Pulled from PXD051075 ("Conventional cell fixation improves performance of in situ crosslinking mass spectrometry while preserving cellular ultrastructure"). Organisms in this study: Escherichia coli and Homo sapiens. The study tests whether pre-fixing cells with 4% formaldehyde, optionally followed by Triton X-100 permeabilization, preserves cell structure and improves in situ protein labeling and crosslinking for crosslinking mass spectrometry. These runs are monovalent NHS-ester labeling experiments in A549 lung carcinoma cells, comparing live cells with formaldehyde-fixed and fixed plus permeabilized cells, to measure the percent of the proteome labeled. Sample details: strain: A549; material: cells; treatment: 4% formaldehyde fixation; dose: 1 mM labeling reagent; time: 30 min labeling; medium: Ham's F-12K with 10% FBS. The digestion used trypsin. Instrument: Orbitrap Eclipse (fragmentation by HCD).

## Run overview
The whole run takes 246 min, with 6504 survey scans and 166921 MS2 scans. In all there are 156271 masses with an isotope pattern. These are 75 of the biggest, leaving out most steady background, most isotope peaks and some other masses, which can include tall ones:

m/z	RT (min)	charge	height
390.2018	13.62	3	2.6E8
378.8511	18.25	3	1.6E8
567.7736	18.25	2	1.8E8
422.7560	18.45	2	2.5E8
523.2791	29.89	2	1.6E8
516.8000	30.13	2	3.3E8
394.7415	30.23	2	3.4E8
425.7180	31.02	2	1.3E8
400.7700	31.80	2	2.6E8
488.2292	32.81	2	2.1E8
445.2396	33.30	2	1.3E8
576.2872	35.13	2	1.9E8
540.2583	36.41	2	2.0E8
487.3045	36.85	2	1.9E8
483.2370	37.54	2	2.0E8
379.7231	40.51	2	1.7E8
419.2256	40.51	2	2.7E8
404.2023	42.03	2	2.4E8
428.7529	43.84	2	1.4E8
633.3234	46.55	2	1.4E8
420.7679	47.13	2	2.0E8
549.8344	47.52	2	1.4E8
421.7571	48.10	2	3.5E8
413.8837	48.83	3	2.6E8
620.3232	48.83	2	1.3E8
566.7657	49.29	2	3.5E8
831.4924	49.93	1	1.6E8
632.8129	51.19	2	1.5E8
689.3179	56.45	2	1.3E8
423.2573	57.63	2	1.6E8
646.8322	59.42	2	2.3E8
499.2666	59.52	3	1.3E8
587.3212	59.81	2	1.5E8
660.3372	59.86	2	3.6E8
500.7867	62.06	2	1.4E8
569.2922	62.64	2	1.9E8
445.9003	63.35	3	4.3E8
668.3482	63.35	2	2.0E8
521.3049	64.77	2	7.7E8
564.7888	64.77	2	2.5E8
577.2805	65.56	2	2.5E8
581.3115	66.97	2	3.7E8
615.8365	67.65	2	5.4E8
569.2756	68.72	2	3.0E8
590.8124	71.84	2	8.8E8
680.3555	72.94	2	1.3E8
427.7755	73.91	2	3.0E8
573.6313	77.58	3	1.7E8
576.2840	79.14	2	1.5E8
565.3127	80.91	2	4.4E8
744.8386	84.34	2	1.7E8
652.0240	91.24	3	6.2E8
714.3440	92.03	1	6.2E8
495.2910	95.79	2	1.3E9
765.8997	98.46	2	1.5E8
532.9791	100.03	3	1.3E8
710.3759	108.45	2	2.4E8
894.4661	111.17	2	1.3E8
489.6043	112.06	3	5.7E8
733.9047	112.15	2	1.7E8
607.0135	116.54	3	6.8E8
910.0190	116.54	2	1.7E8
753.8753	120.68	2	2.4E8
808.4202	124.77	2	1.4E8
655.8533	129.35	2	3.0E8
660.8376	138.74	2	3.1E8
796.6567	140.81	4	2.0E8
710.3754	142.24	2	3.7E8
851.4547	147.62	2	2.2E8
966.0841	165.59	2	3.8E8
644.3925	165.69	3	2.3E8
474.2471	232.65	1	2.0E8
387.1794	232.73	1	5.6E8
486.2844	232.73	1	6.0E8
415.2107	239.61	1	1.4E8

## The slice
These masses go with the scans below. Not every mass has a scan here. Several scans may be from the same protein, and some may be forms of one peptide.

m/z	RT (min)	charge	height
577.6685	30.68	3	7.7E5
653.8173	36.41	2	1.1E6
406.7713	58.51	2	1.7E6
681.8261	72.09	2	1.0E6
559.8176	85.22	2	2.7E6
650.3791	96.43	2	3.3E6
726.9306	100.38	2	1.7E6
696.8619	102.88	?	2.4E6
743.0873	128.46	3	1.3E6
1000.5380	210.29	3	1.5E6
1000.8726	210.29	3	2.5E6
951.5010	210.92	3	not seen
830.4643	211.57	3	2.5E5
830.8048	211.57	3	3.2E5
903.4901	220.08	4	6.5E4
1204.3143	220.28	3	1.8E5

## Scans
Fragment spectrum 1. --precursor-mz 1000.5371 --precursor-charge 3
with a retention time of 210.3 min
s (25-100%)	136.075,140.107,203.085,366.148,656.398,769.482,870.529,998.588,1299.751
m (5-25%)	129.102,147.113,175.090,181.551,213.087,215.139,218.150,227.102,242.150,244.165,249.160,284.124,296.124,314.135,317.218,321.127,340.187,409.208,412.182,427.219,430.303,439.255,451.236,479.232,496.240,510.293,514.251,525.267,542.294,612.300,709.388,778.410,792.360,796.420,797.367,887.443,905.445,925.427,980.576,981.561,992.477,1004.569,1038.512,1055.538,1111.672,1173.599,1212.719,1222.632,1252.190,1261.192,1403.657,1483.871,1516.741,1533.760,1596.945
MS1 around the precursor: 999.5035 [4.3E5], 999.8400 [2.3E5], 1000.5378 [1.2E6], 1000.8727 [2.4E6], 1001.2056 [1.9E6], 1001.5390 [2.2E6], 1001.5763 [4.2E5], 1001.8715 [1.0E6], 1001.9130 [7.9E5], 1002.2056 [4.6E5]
Candidates:
1. AMYLPDTLSPADQLK(+56.03)STLQTLPEIVAK | 90%
From: Mitochondrial proton/calcium exchanger protein (LETM1, O95202)
Peak identities: 147.113 = y1 | 218.150 = y2 | 317.218 = y3 | 430.303 = y4 | 656.398 = y6 | 769.482 = y7 | 870.529 = y8 | 998.588 = y9 | 1111.672 = y10 | 1212.719 = y11 | 1299.751 = y12 | 1483.871 = y13 | 1596.945 = y14 | 1004.569 = y18(2+) | 1261.192 = y23(2+) | 203.085 = b2 | 366.148 = b3 | 479.232 = b4 | 792.360 = b7 | 905.445 = b8 | 992.477 = b9 | 1403.657 = b13 | 1516.741 = b14 | 129.102 = y1-H2O | 980.576 = y9-H2O | 981.561 = y9-NH3 | 1252.190 = y23-H2O(2+) | 175.090 = a2 | 451.236 = a4 | 213.087 = internal PD | 215.139 = internal TL | 227.102 = internal PE | 242.150 = internal QL | 284.124 = internal PAD | 296.124 = internal PDT-H2O | 314.135 = internal PDT | 340.187 = internal LPE | 412.182 = internal PADQ | 427.219 = internal LPDT | 439.255 = internal PEIV | 510.293 = internal PEIVA | 514.251 = internal PDTLS | 525.267 = internal PADQL | 709.388 = internal PADQLK(+56.03) | 136.075 = imm. Y

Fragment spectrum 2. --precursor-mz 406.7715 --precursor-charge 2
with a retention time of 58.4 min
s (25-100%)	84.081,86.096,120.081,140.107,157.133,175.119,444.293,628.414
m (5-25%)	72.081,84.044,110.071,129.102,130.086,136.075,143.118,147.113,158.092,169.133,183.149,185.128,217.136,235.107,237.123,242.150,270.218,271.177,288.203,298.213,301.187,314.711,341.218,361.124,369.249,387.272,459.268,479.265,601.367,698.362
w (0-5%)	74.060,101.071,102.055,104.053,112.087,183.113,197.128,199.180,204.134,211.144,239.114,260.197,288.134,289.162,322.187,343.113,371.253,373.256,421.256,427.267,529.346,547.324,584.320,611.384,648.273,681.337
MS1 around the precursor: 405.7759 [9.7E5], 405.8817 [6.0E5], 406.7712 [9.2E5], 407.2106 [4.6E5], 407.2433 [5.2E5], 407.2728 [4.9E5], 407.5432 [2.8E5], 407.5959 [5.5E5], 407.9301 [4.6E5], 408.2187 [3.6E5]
Candidates:
1. ALK(+56.03)GVLR | 90%
From: Zinc finger RNA-binding protein (ZFR, Q96KR1)
Peak identities: 175.119 = y1 | 288.203 = y2 | 387.272 = y3 | 444.293 = y4 | 628.414 = y5 | 314.711 = y5(2+) | 371.253 = y6(2+) | 185.128 = b2 | 369.249 = b3 | 158.092 = y1-NH3 | 271.177 = y2-NH3 | 427.267 = y4-NH3 | 611.384 = y5-NH3 | 157.133 = a2 | 242.150 = internal K(+56.03)G | 270.218 = internal LK(+56.03)-CO | 298.213 = internal LK(+56.03) | 341.218 = internal K(+56.03)GV | 72.081 = imm. V | 86.096 = imm. L/I | 112.087 = imm. R-NH3

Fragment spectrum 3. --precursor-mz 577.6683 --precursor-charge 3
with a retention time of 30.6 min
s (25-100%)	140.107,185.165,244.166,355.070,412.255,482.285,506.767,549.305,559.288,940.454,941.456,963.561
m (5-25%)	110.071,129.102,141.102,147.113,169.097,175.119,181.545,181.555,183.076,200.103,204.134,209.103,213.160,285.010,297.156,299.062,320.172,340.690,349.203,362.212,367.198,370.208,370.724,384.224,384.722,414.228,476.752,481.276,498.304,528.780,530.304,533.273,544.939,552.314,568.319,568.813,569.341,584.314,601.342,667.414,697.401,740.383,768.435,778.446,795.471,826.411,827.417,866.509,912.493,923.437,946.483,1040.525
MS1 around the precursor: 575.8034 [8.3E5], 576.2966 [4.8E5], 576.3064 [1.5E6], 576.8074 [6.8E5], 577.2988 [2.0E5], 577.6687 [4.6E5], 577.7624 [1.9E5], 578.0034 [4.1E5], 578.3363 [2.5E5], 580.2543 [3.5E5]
Candidates: no reliable match

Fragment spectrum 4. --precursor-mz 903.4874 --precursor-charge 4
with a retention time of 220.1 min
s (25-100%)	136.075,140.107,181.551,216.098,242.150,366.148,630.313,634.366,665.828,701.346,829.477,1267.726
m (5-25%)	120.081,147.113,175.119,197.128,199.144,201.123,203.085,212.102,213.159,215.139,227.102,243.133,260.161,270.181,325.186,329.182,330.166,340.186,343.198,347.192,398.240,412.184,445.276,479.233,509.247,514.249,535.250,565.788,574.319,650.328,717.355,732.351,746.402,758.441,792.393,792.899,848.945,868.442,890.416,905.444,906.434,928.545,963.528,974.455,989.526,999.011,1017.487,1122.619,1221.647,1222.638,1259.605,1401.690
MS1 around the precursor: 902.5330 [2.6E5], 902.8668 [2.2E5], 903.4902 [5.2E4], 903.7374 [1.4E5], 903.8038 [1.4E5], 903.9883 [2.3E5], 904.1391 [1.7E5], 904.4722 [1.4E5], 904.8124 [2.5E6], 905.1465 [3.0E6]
Candidates:
1. AMYLPDTLSPADQLK(+56.03)STLQTLPEIVAK(+56.03)EAQVK | 35%
2. another sequence or form | 65%
From: Mitochondrial proton/calcium exchanger protein (LETM1, O95202), if the peptide is right
Peak identities: 147.113 = y1 | 445.276 = y4 | 574.319 = y5 | 758.441 = y6 | 829.477 = y7 | 928.545 = y8 | 1267.726 = y11 | 634.366 = y11(2+) | 203.085 = b2 | 366.148 = b3 | 479.233 = b4 | 905.444 = b8 | 325.186 = internal TLQ-H2O | 330.166 = internal DTL | 340.186 = internal LPE | 343.198 = internal TLQ | 412.184 = internal PADQ | 514.249 = internal PDTLS | 136.075 = imm. Y

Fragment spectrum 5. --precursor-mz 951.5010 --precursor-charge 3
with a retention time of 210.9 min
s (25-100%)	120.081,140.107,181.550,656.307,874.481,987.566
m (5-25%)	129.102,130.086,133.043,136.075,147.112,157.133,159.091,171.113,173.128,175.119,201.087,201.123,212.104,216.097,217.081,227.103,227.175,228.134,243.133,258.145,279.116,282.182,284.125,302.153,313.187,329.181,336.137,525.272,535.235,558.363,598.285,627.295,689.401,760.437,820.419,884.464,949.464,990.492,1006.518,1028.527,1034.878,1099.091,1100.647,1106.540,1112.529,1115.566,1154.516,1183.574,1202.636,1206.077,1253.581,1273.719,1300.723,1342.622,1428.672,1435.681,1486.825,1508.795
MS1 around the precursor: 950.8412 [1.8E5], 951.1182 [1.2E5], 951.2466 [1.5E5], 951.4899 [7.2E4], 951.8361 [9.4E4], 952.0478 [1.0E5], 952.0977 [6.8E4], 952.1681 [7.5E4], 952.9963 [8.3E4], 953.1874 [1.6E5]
Candidates:
1. LAPAN(+0.98)GMPTGENVISVAELINAMK(+56.03)QVK | 40%
2. another sequence or form | 60%
From: Mitochondrial proton/calcium exchanger protein (LETM1, O95202), if the peptide is right
Peak identities: 147.112 = y1 | 558.363 = y4 | 689.401 = y5 | 760.437 = y6 | 874.481 = y7 | 987.566 = y8 | 1100.647 = y9 | 1300.723 = y11 | 1486.825 = y13 | 1099.091 = y20(2+) | 282.182 = b3 | 525.272 = b6 | 656.307 = b7 | 1154.516 = b12 | 1253.581 = b13 | 129.102 = y1-H2O | 130.086 = y1-NH3 | 1435.681 = b15-H2O | 157.133 = a2 | 258.145 = internal SVA | 284.125 = internal PAN(+0.98) | 598.285 = internal PTGENV

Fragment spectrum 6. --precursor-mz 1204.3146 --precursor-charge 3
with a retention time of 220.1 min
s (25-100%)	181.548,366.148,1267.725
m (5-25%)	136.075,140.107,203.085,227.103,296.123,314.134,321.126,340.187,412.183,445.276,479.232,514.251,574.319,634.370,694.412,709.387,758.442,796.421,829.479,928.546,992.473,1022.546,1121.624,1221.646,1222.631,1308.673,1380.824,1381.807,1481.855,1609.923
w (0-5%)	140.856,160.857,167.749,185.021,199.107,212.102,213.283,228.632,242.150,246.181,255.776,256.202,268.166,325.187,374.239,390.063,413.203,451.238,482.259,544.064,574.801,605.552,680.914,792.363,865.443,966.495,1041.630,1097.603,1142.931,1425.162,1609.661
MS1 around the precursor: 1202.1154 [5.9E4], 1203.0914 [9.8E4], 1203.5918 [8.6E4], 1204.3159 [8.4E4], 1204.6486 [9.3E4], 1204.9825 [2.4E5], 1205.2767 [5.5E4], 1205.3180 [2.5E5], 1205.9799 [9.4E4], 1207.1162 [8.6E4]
Against scan 1, the neutral mass is about 611.33 Da heavier. Recurring here: that scan's b2, b3, b4, b7 and b9. Moved by the same mass: scan 1's y1 to 758.442 (y6 here), y2 to 829.479 (y7 here), y3 to 928.546 (y8 here), y4 to 1041.630 (y9 here), y6 to 1267.725 (y11 here).
Candidates:
1. AMYLPDTLSPADQLK(+56.03)STLQTLPEIVAK(+56.03)EAQVK | 80%
2. another sequence or form | 20%
From: Mitochondrial proton/calcium exchanger protein (LETM1, O95202), if the peptide is right
Peak identities: 246.181 = y2 | 374.239 = y3 | 445.276 = y4 | 574.319 = y5 | 758.442 = y6 | 829.479 = y7 | 928.546 = y8 | 1041.630 = y9 | 1267.725 = y11 | 634.370 = y11(2+) | 1380.824 = y12 | 1481.855 = y13 | 1609.923 = y14 | 203.085 = b2 | 366.148 = b3 | 479.232 = b4 | 792.363 = b7 | 992.473 = b9 | 451.238 = a4 | 199.107 = internal PE-CO | 227.103 = internal PE | 242.150 = internal QL | 296.123 = internal PDT-H2O | 314.134 = internal PDT | 340.187 = internal LPE | 412.183 = internal PADQ | 514.251 = internal PDTLS | 694.412 = internal PEIVAK(+56.03) | 709.387 = internal PADQLK(+56.03) | 136.075 = imm. Y

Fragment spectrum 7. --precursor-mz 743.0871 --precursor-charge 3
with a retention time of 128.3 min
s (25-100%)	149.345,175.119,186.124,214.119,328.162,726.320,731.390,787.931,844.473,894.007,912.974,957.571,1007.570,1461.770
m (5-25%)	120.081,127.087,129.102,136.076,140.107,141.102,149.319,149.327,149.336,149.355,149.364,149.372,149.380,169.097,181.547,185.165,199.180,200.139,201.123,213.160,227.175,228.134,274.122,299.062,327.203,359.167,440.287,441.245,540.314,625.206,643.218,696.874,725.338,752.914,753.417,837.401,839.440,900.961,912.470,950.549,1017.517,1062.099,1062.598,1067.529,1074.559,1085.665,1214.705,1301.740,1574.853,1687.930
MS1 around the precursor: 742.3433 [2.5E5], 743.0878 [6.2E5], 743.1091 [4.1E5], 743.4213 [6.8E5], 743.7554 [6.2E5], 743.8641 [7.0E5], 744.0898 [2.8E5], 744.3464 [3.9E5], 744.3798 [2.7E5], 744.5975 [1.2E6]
Candidates:
1. NVNLVLLC(+57.02)SEKPSK(+56.03)TLLSR | 55%
2. another sequence or form | 45%
From: Zinc finger RNA-binding protein (ZFR, Q96KR1), if the peptide is right
Peak identities: 175.119 = y1 | 957.571 = y8 | 1085.665 = y9 | 1214.705 = y10 | 1301.740 = y11 | 1461.770 = y12 | 731.390 = y12(2+) | 1574.853 = y13 | 787.931 = y13(2+) | 1687.930 = y14 | 844.473 = y14(2+) | 894.007 = y15(2+) | 950.549 = y16(2+) | 1007.570 = y17(2+) | 214.119 = b2 | 328.162 = b3 | 441.245 = b4 | 540.314 = b5 | 186.124 = a2 | 185.165 = internal LV-CO | 199.180 = internal LL-CO | 200.139 = internal NL-CO | 201.123 = internal LS | 213.160 = internal LV | 227.175 = internal LL | 228.134 = internal NL | 274.122 = internal LC(+57.02) | 327.203 = internal VNL | 440.287 = internal NLVL

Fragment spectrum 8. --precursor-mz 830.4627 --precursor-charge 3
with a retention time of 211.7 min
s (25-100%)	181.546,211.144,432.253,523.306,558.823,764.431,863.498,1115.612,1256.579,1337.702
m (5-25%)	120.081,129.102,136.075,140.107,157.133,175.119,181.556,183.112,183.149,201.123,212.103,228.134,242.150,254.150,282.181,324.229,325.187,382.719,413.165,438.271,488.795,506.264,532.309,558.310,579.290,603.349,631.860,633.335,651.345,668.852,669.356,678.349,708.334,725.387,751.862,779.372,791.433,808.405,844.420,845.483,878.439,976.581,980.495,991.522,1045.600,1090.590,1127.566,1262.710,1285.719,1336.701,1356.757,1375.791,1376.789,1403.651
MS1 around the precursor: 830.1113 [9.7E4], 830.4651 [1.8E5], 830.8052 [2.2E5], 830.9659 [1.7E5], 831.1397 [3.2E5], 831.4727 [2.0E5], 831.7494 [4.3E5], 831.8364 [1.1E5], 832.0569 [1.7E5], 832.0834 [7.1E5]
Candidates:
1. HTILADIVISAAGIP(+15.99)N(-17.03)LITADMIK | 30%
2. another sequence or form | 70%
From: Bifunctional methylenetetrahydrofolate dehydrogenase/cyclohydrolase, mitochondrial (MTHFD2, P13995), if the peptide is right
Peak identities: 506.264 = y4 | 678.349 = y6 | 791.433 = y7 | 651.345 = b6 | 764.431 = b7 | 382.719 = b7(2+) | 863.498 = b8 | 432.253 = b8(2+) | 976.581 = b9 | 488.795 = b9(2+) | 532.309 = b10(2+) | 603.349 = b12(2+) | 1262.710 = b13 | 631.860 = b13(2+) | 1375.791 = b14 | 129.102 = y1-H2O | 1337.702 = y13-H2O | 669.356 = y13-H2O(2+) | 633.335 = b6-H2O | 845.483 = b8-H2O | 1045.600 = b10-H2O | 523.306 = b10-H2O(2+) | 558.823 = b11-H2O(2+) | 183.112 = internal IS-H2O | 201.123 = internal IS | 242.150 = internal AGI | 1376.789 = b14 13C

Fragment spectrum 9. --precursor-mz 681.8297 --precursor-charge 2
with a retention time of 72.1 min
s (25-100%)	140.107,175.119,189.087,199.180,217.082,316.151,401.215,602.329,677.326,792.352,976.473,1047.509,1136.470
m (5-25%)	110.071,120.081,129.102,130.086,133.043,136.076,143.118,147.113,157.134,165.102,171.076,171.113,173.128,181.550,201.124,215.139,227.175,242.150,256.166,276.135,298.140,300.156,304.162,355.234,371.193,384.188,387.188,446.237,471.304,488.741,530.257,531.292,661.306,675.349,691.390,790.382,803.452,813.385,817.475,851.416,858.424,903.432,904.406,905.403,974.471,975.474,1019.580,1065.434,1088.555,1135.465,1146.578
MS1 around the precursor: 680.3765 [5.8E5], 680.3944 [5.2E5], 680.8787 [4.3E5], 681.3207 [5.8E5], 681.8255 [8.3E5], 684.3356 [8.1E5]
Candidates:
1. SEVAK(+56.03)DFEPER | 90%
From: Mitochondrial proton/calcium exchanger protein (LETM1, O95202)
Peak identities: 175.119 = y1 | 304.162 = y2 | 401.215 = y3 | 530.257 = y4 | 677.326 = y5 | 792.352 = y6 | 976.473 = y7 | 488.741 = y7(2+) | 1047.509 = y8 | 1146.578 = y9 | 217.082 = b2 | 316.151 = b3 | 387.188 = b4 | 384.188 = y3-NH3 | 298.140 = b3-H2O | 189.087 = a2 | 143.118 = internal VA-CO | 171.113 = internal VA | 256.166 = internal AK(+56.03) | 300.156 = internal K(+56.03)D | 355.234 = internal VAK(+56.03) | 371.193 = internal AK(+56.03)D | 120.081 = imm. F

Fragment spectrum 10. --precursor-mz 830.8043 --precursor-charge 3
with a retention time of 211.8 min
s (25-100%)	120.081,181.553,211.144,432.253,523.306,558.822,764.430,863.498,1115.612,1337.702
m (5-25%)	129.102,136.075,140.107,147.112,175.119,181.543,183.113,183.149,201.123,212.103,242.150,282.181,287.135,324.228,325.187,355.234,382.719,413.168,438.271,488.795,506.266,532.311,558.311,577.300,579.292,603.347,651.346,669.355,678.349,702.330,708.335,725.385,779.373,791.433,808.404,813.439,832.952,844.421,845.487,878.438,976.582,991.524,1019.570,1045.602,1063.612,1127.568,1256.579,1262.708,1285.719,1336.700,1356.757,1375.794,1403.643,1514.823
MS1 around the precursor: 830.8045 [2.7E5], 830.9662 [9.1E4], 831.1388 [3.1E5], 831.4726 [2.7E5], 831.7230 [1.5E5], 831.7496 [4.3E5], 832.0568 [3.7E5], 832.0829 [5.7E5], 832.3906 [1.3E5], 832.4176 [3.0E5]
Candidates:
1. HTILADIVISAAGIPNLITADMIK | 99%
From: Bifunctional methylenetetrahydrofolate dehydrogenase/cyclohydrolase, mitochondrial (MTHFD2, P13995)
Peak identities: 147.112 = y1 | 506.266 = y4 | 577.300 = y5 | 678.349 = y6 | 791.433 = y7 | 1115.612 = y10 | 558.311 = y10(2+) | 1285.719 = y12 | 1356.757 = y13 | 1514.823 = y15 | 651.346 = b6 | 764.430 = b7 | 382.719 = b7(2+) | 863.498 = b8 | 432.253 = b8(2+) | 976.582 = b9 | 488.795 = b9(2+) | 1063.612 = b10 | 532.311 = b10(2+) | 603.347 = b12(2+) | 1262.708 = b13 | 1375.794 = b14 | 129.102 = y1-H2O | 845.487 = b8-H2O | 1045.602 = b10-H2O | 523.306 = b10-H2O(2+) | 558.822 = b11-H2O(2+) | 183.113 = internal IS-H2O | 183.149 = internal IP-CO | 201.123 = internal IS | 211.144 = internal IP | 212.103 = internal PN | 242.150 = internal AGI | 287.135 = internal SAAG | 325.187 = internal IPN | 438.271 = internal IPNL

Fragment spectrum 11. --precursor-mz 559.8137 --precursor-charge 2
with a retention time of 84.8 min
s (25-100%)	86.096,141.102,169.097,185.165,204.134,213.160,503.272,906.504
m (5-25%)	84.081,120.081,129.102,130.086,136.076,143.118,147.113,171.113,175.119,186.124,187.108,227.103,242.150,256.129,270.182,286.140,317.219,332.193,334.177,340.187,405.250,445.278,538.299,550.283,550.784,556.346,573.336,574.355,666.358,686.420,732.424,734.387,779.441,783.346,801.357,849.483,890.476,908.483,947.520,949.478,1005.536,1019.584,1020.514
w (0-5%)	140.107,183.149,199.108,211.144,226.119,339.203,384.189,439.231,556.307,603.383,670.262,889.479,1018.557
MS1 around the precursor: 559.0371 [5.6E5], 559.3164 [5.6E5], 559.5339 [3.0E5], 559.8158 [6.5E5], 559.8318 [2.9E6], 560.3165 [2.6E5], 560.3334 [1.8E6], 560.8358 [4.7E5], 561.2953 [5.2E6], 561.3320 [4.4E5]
Candidates:
1. LPELQVYTR | 99%
From: Surfeit locus protein 2 (SURF2, Q15527)
Peak identities: 175.119 = y1 | 439.231 = y3 | 538.299 = y4 | 666.358 = y5 | 779.441 = y6 | 908.483 = y7 | 1005.536 = y8 | 503.272 = y8(2+) | 211.144 = b2 | 340.187 = b3 | 890.476 = y7-H2O | 183.149 = a2 | 86.096 = imm. L/I | 136.076 = imm. Y
Another precursor seems to contribute: VLGYIQLGQK (2+), giving 147.113 = y1 | 213.160 = b2 | 270.182 = b3 | 332.193 = y3 | 445.278 = y4 | 573.336 = y5 | 686.420 = y6 | 849.483 = y7 | 906.504 = y8 | 1019.584 = y9

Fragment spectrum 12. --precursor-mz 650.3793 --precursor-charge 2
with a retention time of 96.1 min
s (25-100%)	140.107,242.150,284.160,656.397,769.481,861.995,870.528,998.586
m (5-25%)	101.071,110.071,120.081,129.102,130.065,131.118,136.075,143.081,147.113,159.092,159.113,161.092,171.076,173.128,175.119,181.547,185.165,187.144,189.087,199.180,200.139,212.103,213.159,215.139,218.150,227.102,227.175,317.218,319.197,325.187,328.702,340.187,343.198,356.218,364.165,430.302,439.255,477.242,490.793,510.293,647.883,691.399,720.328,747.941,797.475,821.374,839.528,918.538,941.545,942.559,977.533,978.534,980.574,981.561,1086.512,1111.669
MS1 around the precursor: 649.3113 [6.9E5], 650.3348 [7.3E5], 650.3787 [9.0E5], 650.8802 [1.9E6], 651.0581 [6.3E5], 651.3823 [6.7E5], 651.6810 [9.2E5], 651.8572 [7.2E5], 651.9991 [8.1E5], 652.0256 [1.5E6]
Against scan 1, the neutral mass is about 1699.85 Da lighter. Shared peaks include scan 1's y2, y3, y4, y6, y7, y8, y9 and y10.
Candidates:
1. STLQTLPEIVAK | 99%
From: Mitochondrial proton/calcium exchanger protein (LETM1, O95202)
Peak identities: 147.113 = y1 | 218.150 = y2 | 317.218 = y3 | 430.302 = y4 | 656.397 = y6 | 328.702 = y6(2+) | 769.481 = y7 | 870.528 = y8 | 998.586 = y9 | 1111.669 = y10 | 189.087 = b2 | 129.102 = y1-H2O | 200.139 = y2-H2O | 980.574 = y9-H2O | 981.561 = y9-NH3 | 490.793 = y9-H2O(2+) | 171.076 = b2-H2O | 284.160 = b3-H2O | 161.092 = a2 | 185.165 = internal IV-CO | 187.144 = internal TL-CO | 213.159 = internal IV | 215.139 = internal TL | 227.102 = internal PE | 242.150 = internal LQ | 325.187 = internal TLQ-H2O | 340.187 = internal LPE | 343.198 = internal TLQ | 439.255 = internal PEIV | 510.293 = internal PEIVA | 101.071 = imm. Q

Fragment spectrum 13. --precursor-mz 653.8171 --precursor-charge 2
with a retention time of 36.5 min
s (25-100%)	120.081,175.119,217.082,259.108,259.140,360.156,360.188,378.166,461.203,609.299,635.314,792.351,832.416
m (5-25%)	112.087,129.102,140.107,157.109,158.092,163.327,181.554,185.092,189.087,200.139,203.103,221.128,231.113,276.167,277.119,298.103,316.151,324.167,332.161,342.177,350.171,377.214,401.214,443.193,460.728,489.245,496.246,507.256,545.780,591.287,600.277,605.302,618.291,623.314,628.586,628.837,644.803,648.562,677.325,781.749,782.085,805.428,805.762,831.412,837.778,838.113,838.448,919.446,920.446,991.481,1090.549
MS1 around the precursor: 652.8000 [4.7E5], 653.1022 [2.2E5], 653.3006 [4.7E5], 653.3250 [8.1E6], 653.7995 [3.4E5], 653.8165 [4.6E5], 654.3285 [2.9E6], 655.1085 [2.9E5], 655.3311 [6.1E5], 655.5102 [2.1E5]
Relative to scan 9, this peptide measures about 56.03 Da lighter. The peaks in common include scan 9's b2, b3, y1, y3, y5 and y6. Moved by the same mass, divided by the ion's charge: that scan's y7 to 920.446, y7(2+) to 460.728, y8 to 991.481, y9 to 1090.549.
Candidates:
1. SEVAKDFEPER | 99%
From: Mitochondrial proton/calcium exchanger protein (LETM1, O95202)
Peak identities: 175.119 = y1 | 401.214 = y3 | 677.325 = y5 | 792.351 = y6 | 920.446 = y7 | 460.728 = y7(2+) | 991.481 = y8 | 496.246 = y8(2+) | 1090.549 = y9 | 545.780 = y9(2+) | 217.082 = b2 | 316.151 = b3 | 157.109 = y1-H2O | 158.092 = y1-NH3 | 189.087 = a2 | 112.087 = imm. R-NH3 | 120.081 = imm. F

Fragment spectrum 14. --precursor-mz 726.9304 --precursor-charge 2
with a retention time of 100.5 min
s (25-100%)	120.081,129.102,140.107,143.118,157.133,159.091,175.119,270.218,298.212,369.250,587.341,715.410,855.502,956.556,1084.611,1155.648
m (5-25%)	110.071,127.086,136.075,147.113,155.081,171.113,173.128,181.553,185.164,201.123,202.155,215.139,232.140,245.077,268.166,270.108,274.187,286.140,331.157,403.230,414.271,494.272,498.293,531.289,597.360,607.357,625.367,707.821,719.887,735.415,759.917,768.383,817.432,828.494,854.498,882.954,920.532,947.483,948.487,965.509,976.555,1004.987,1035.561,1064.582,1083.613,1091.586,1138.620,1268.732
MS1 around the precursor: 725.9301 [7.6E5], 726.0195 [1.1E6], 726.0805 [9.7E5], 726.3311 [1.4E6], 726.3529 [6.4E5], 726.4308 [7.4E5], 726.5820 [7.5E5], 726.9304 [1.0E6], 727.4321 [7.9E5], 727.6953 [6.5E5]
Candidates:
1. K(+56.03)LAQQIK(+56.03)QEVR | 90%
From: Bifunctional methylenetetrahydrofolate dehydrogenase/cyclohydrolase, mitochondrial (MTHFD2, P13995)
Peak identities: 175.119 = y1 | 274.187 = y2 | 403.230 = y3 | 531.289 = y4 | 715.410 = y5 | 828.494 = y6 | 956.556 = y7 | 1084.611 = y8 | 1155.648 = y9 | 1268.732 = y10 | 298.212 = b2 | 369.250 = b3 | 625.367 = b5 | 1138.620 = y9-NH3 | 607.357 = b5-H2O | 157.133 = a1 | 270.218 = a2

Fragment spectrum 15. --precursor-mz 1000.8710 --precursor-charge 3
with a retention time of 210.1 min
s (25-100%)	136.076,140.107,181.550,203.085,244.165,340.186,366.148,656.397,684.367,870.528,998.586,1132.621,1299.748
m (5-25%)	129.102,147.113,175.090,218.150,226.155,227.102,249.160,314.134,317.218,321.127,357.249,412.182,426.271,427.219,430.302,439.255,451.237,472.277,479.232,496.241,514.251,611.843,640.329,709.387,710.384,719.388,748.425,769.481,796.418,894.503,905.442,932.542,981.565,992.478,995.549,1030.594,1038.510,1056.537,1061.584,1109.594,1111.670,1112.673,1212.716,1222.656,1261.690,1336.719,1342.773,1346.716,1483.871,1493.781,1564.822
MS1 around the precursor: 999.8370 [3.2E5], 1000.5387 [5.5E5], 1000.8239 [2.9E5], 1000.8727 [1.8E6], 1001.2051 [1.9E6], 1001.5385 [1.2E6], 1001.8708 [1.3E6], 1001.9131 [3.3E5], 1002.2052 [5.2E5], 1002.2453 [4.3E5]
Compared with scan 1, this peptide measures about 1.00 Da heavier. Shared peaks include that scan's y4, y6, y7, y8, y9, y10, y11 and y12. Shifted by that mass, divided by the ion's charge: scan 1's y23(2+) to 1261.690.
Candidates:
1. AMYLPDTLSPADQLK(+57.02)STLQTLPEIVAK | 60%
2. AMYLPDTLSPAD(+57.02)QLKSTLQTLPEIVAK | 10%
3. another sequence or form | 30%
These differ only in where the modification sits.
From: Mitochondrial proton/calcium exchanger protein (LETM1, O95202), if the peptide is right
Peak identities (first sequence): 147.113 = y1 | 218.150 = y2 | 317.218 = y3 | 430.302 = y4 | 656.397 = y6 | 769.481 = y7 | 870.528 = y8 | 998.586 = y9 | 1111.670 = y10 | 1212.716 = y11 | 1299.748 = y12 | 1261.690 = y23(2+) | 203.085 = b2 | 366.148 = b3 | 479.232 = b4 | 905.442 = b8 | 992.478 = b9 | 129.102 = y1-H2O | 981.565 = y9-NH3 | 175.090 = a2 | 451.237 = a4 | 227.102 = internal PE | 314.134 = internal PDT | 340.186 = internal LPE | 412.182 = internal PADQ | 427.219 = internal LPDT | 439.255 = internal PEIV | 514.251 = internal PDTLS | 710.384 = internal PADQLK(+57.02) | 136.076 = imm. Y | 1112.673 = y10 13C

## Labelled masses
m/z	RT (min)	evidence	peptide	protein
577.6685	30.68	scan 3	unlabelled	-
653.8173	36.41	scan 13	SEVAKDFEPER	LETM1
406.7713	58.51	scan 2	ALK(+56.03)GVLR	ZFR
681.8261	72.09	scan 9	SEVAK(+56.03)DFEPER	LETM1
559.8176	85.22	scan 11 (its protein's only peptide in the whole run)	LPELQVYTR	SURF2 (rests on one peptide)
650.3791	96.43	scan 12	STLQTLPEIVAK	LETM1
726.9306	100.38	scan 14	K(+56.03)LAQQIK(+56.03)QEVR	MTHFD2
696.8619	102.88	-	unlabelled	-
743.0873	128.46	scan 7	NVNLVLLC(+57.02)SEKPSK(+56.03)TLLSR (uncertain)	ZFR, if the peptide is right
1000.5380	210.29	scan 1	AMYLPDTLSPADQLK(+56.03)STLQTLPEIVAK	LETM1
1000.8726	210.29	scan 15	AMYLPDTLSPADQLK(+57.02)STLQTLPEIVAK (uncertain)	LETM1, if the peptide is right
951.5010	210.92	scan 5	LAPAN(+0.98)GMPTGENVISVAELINAMK(+56.03)QVK (only a guess)	LETM1, if the peptide is right
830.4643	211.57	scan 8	HTILADIVISAAGIP(+15.99)N(-17.03)LITADMIK (only a guess)	MTHFD2, if the peptide is right
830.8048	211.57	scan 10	HTILADIVISAAGIPNLITADMIK	MTHFD2
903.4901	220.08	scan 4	AMYLPDTLSPADQLK(+56.03)STLQTLPEIVAK(+56.03)EAQVK (only a guess)	LETM1, if the peptide is right
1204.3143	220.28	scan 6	AMYLPDTLSPADQLK(+56.03)STLQTLPEIVAK(+56.03)EAQVK (uncertain)	LETM1, if the peptide is right

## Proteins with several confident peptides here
- Scans 1, 9, 12 and 13: 3 peptides of Mitochondrial proton/calcium exchanger protein (LETM1, O95202). These scans cover residues 420-446 and 489-499 of its 739 residues. Scans 4, 5, 6 and 15 may belong here too.
- Scans 10 and 14: 2 peptides of Bifunctional methylenetetrahydrofolate dehydrogenase/cyclohydrolase, mitochondrial (MTHFD2, P13995). These scans cover residues 44-54 and 243-266 of its 350 residues. Scan 8 may belong here too.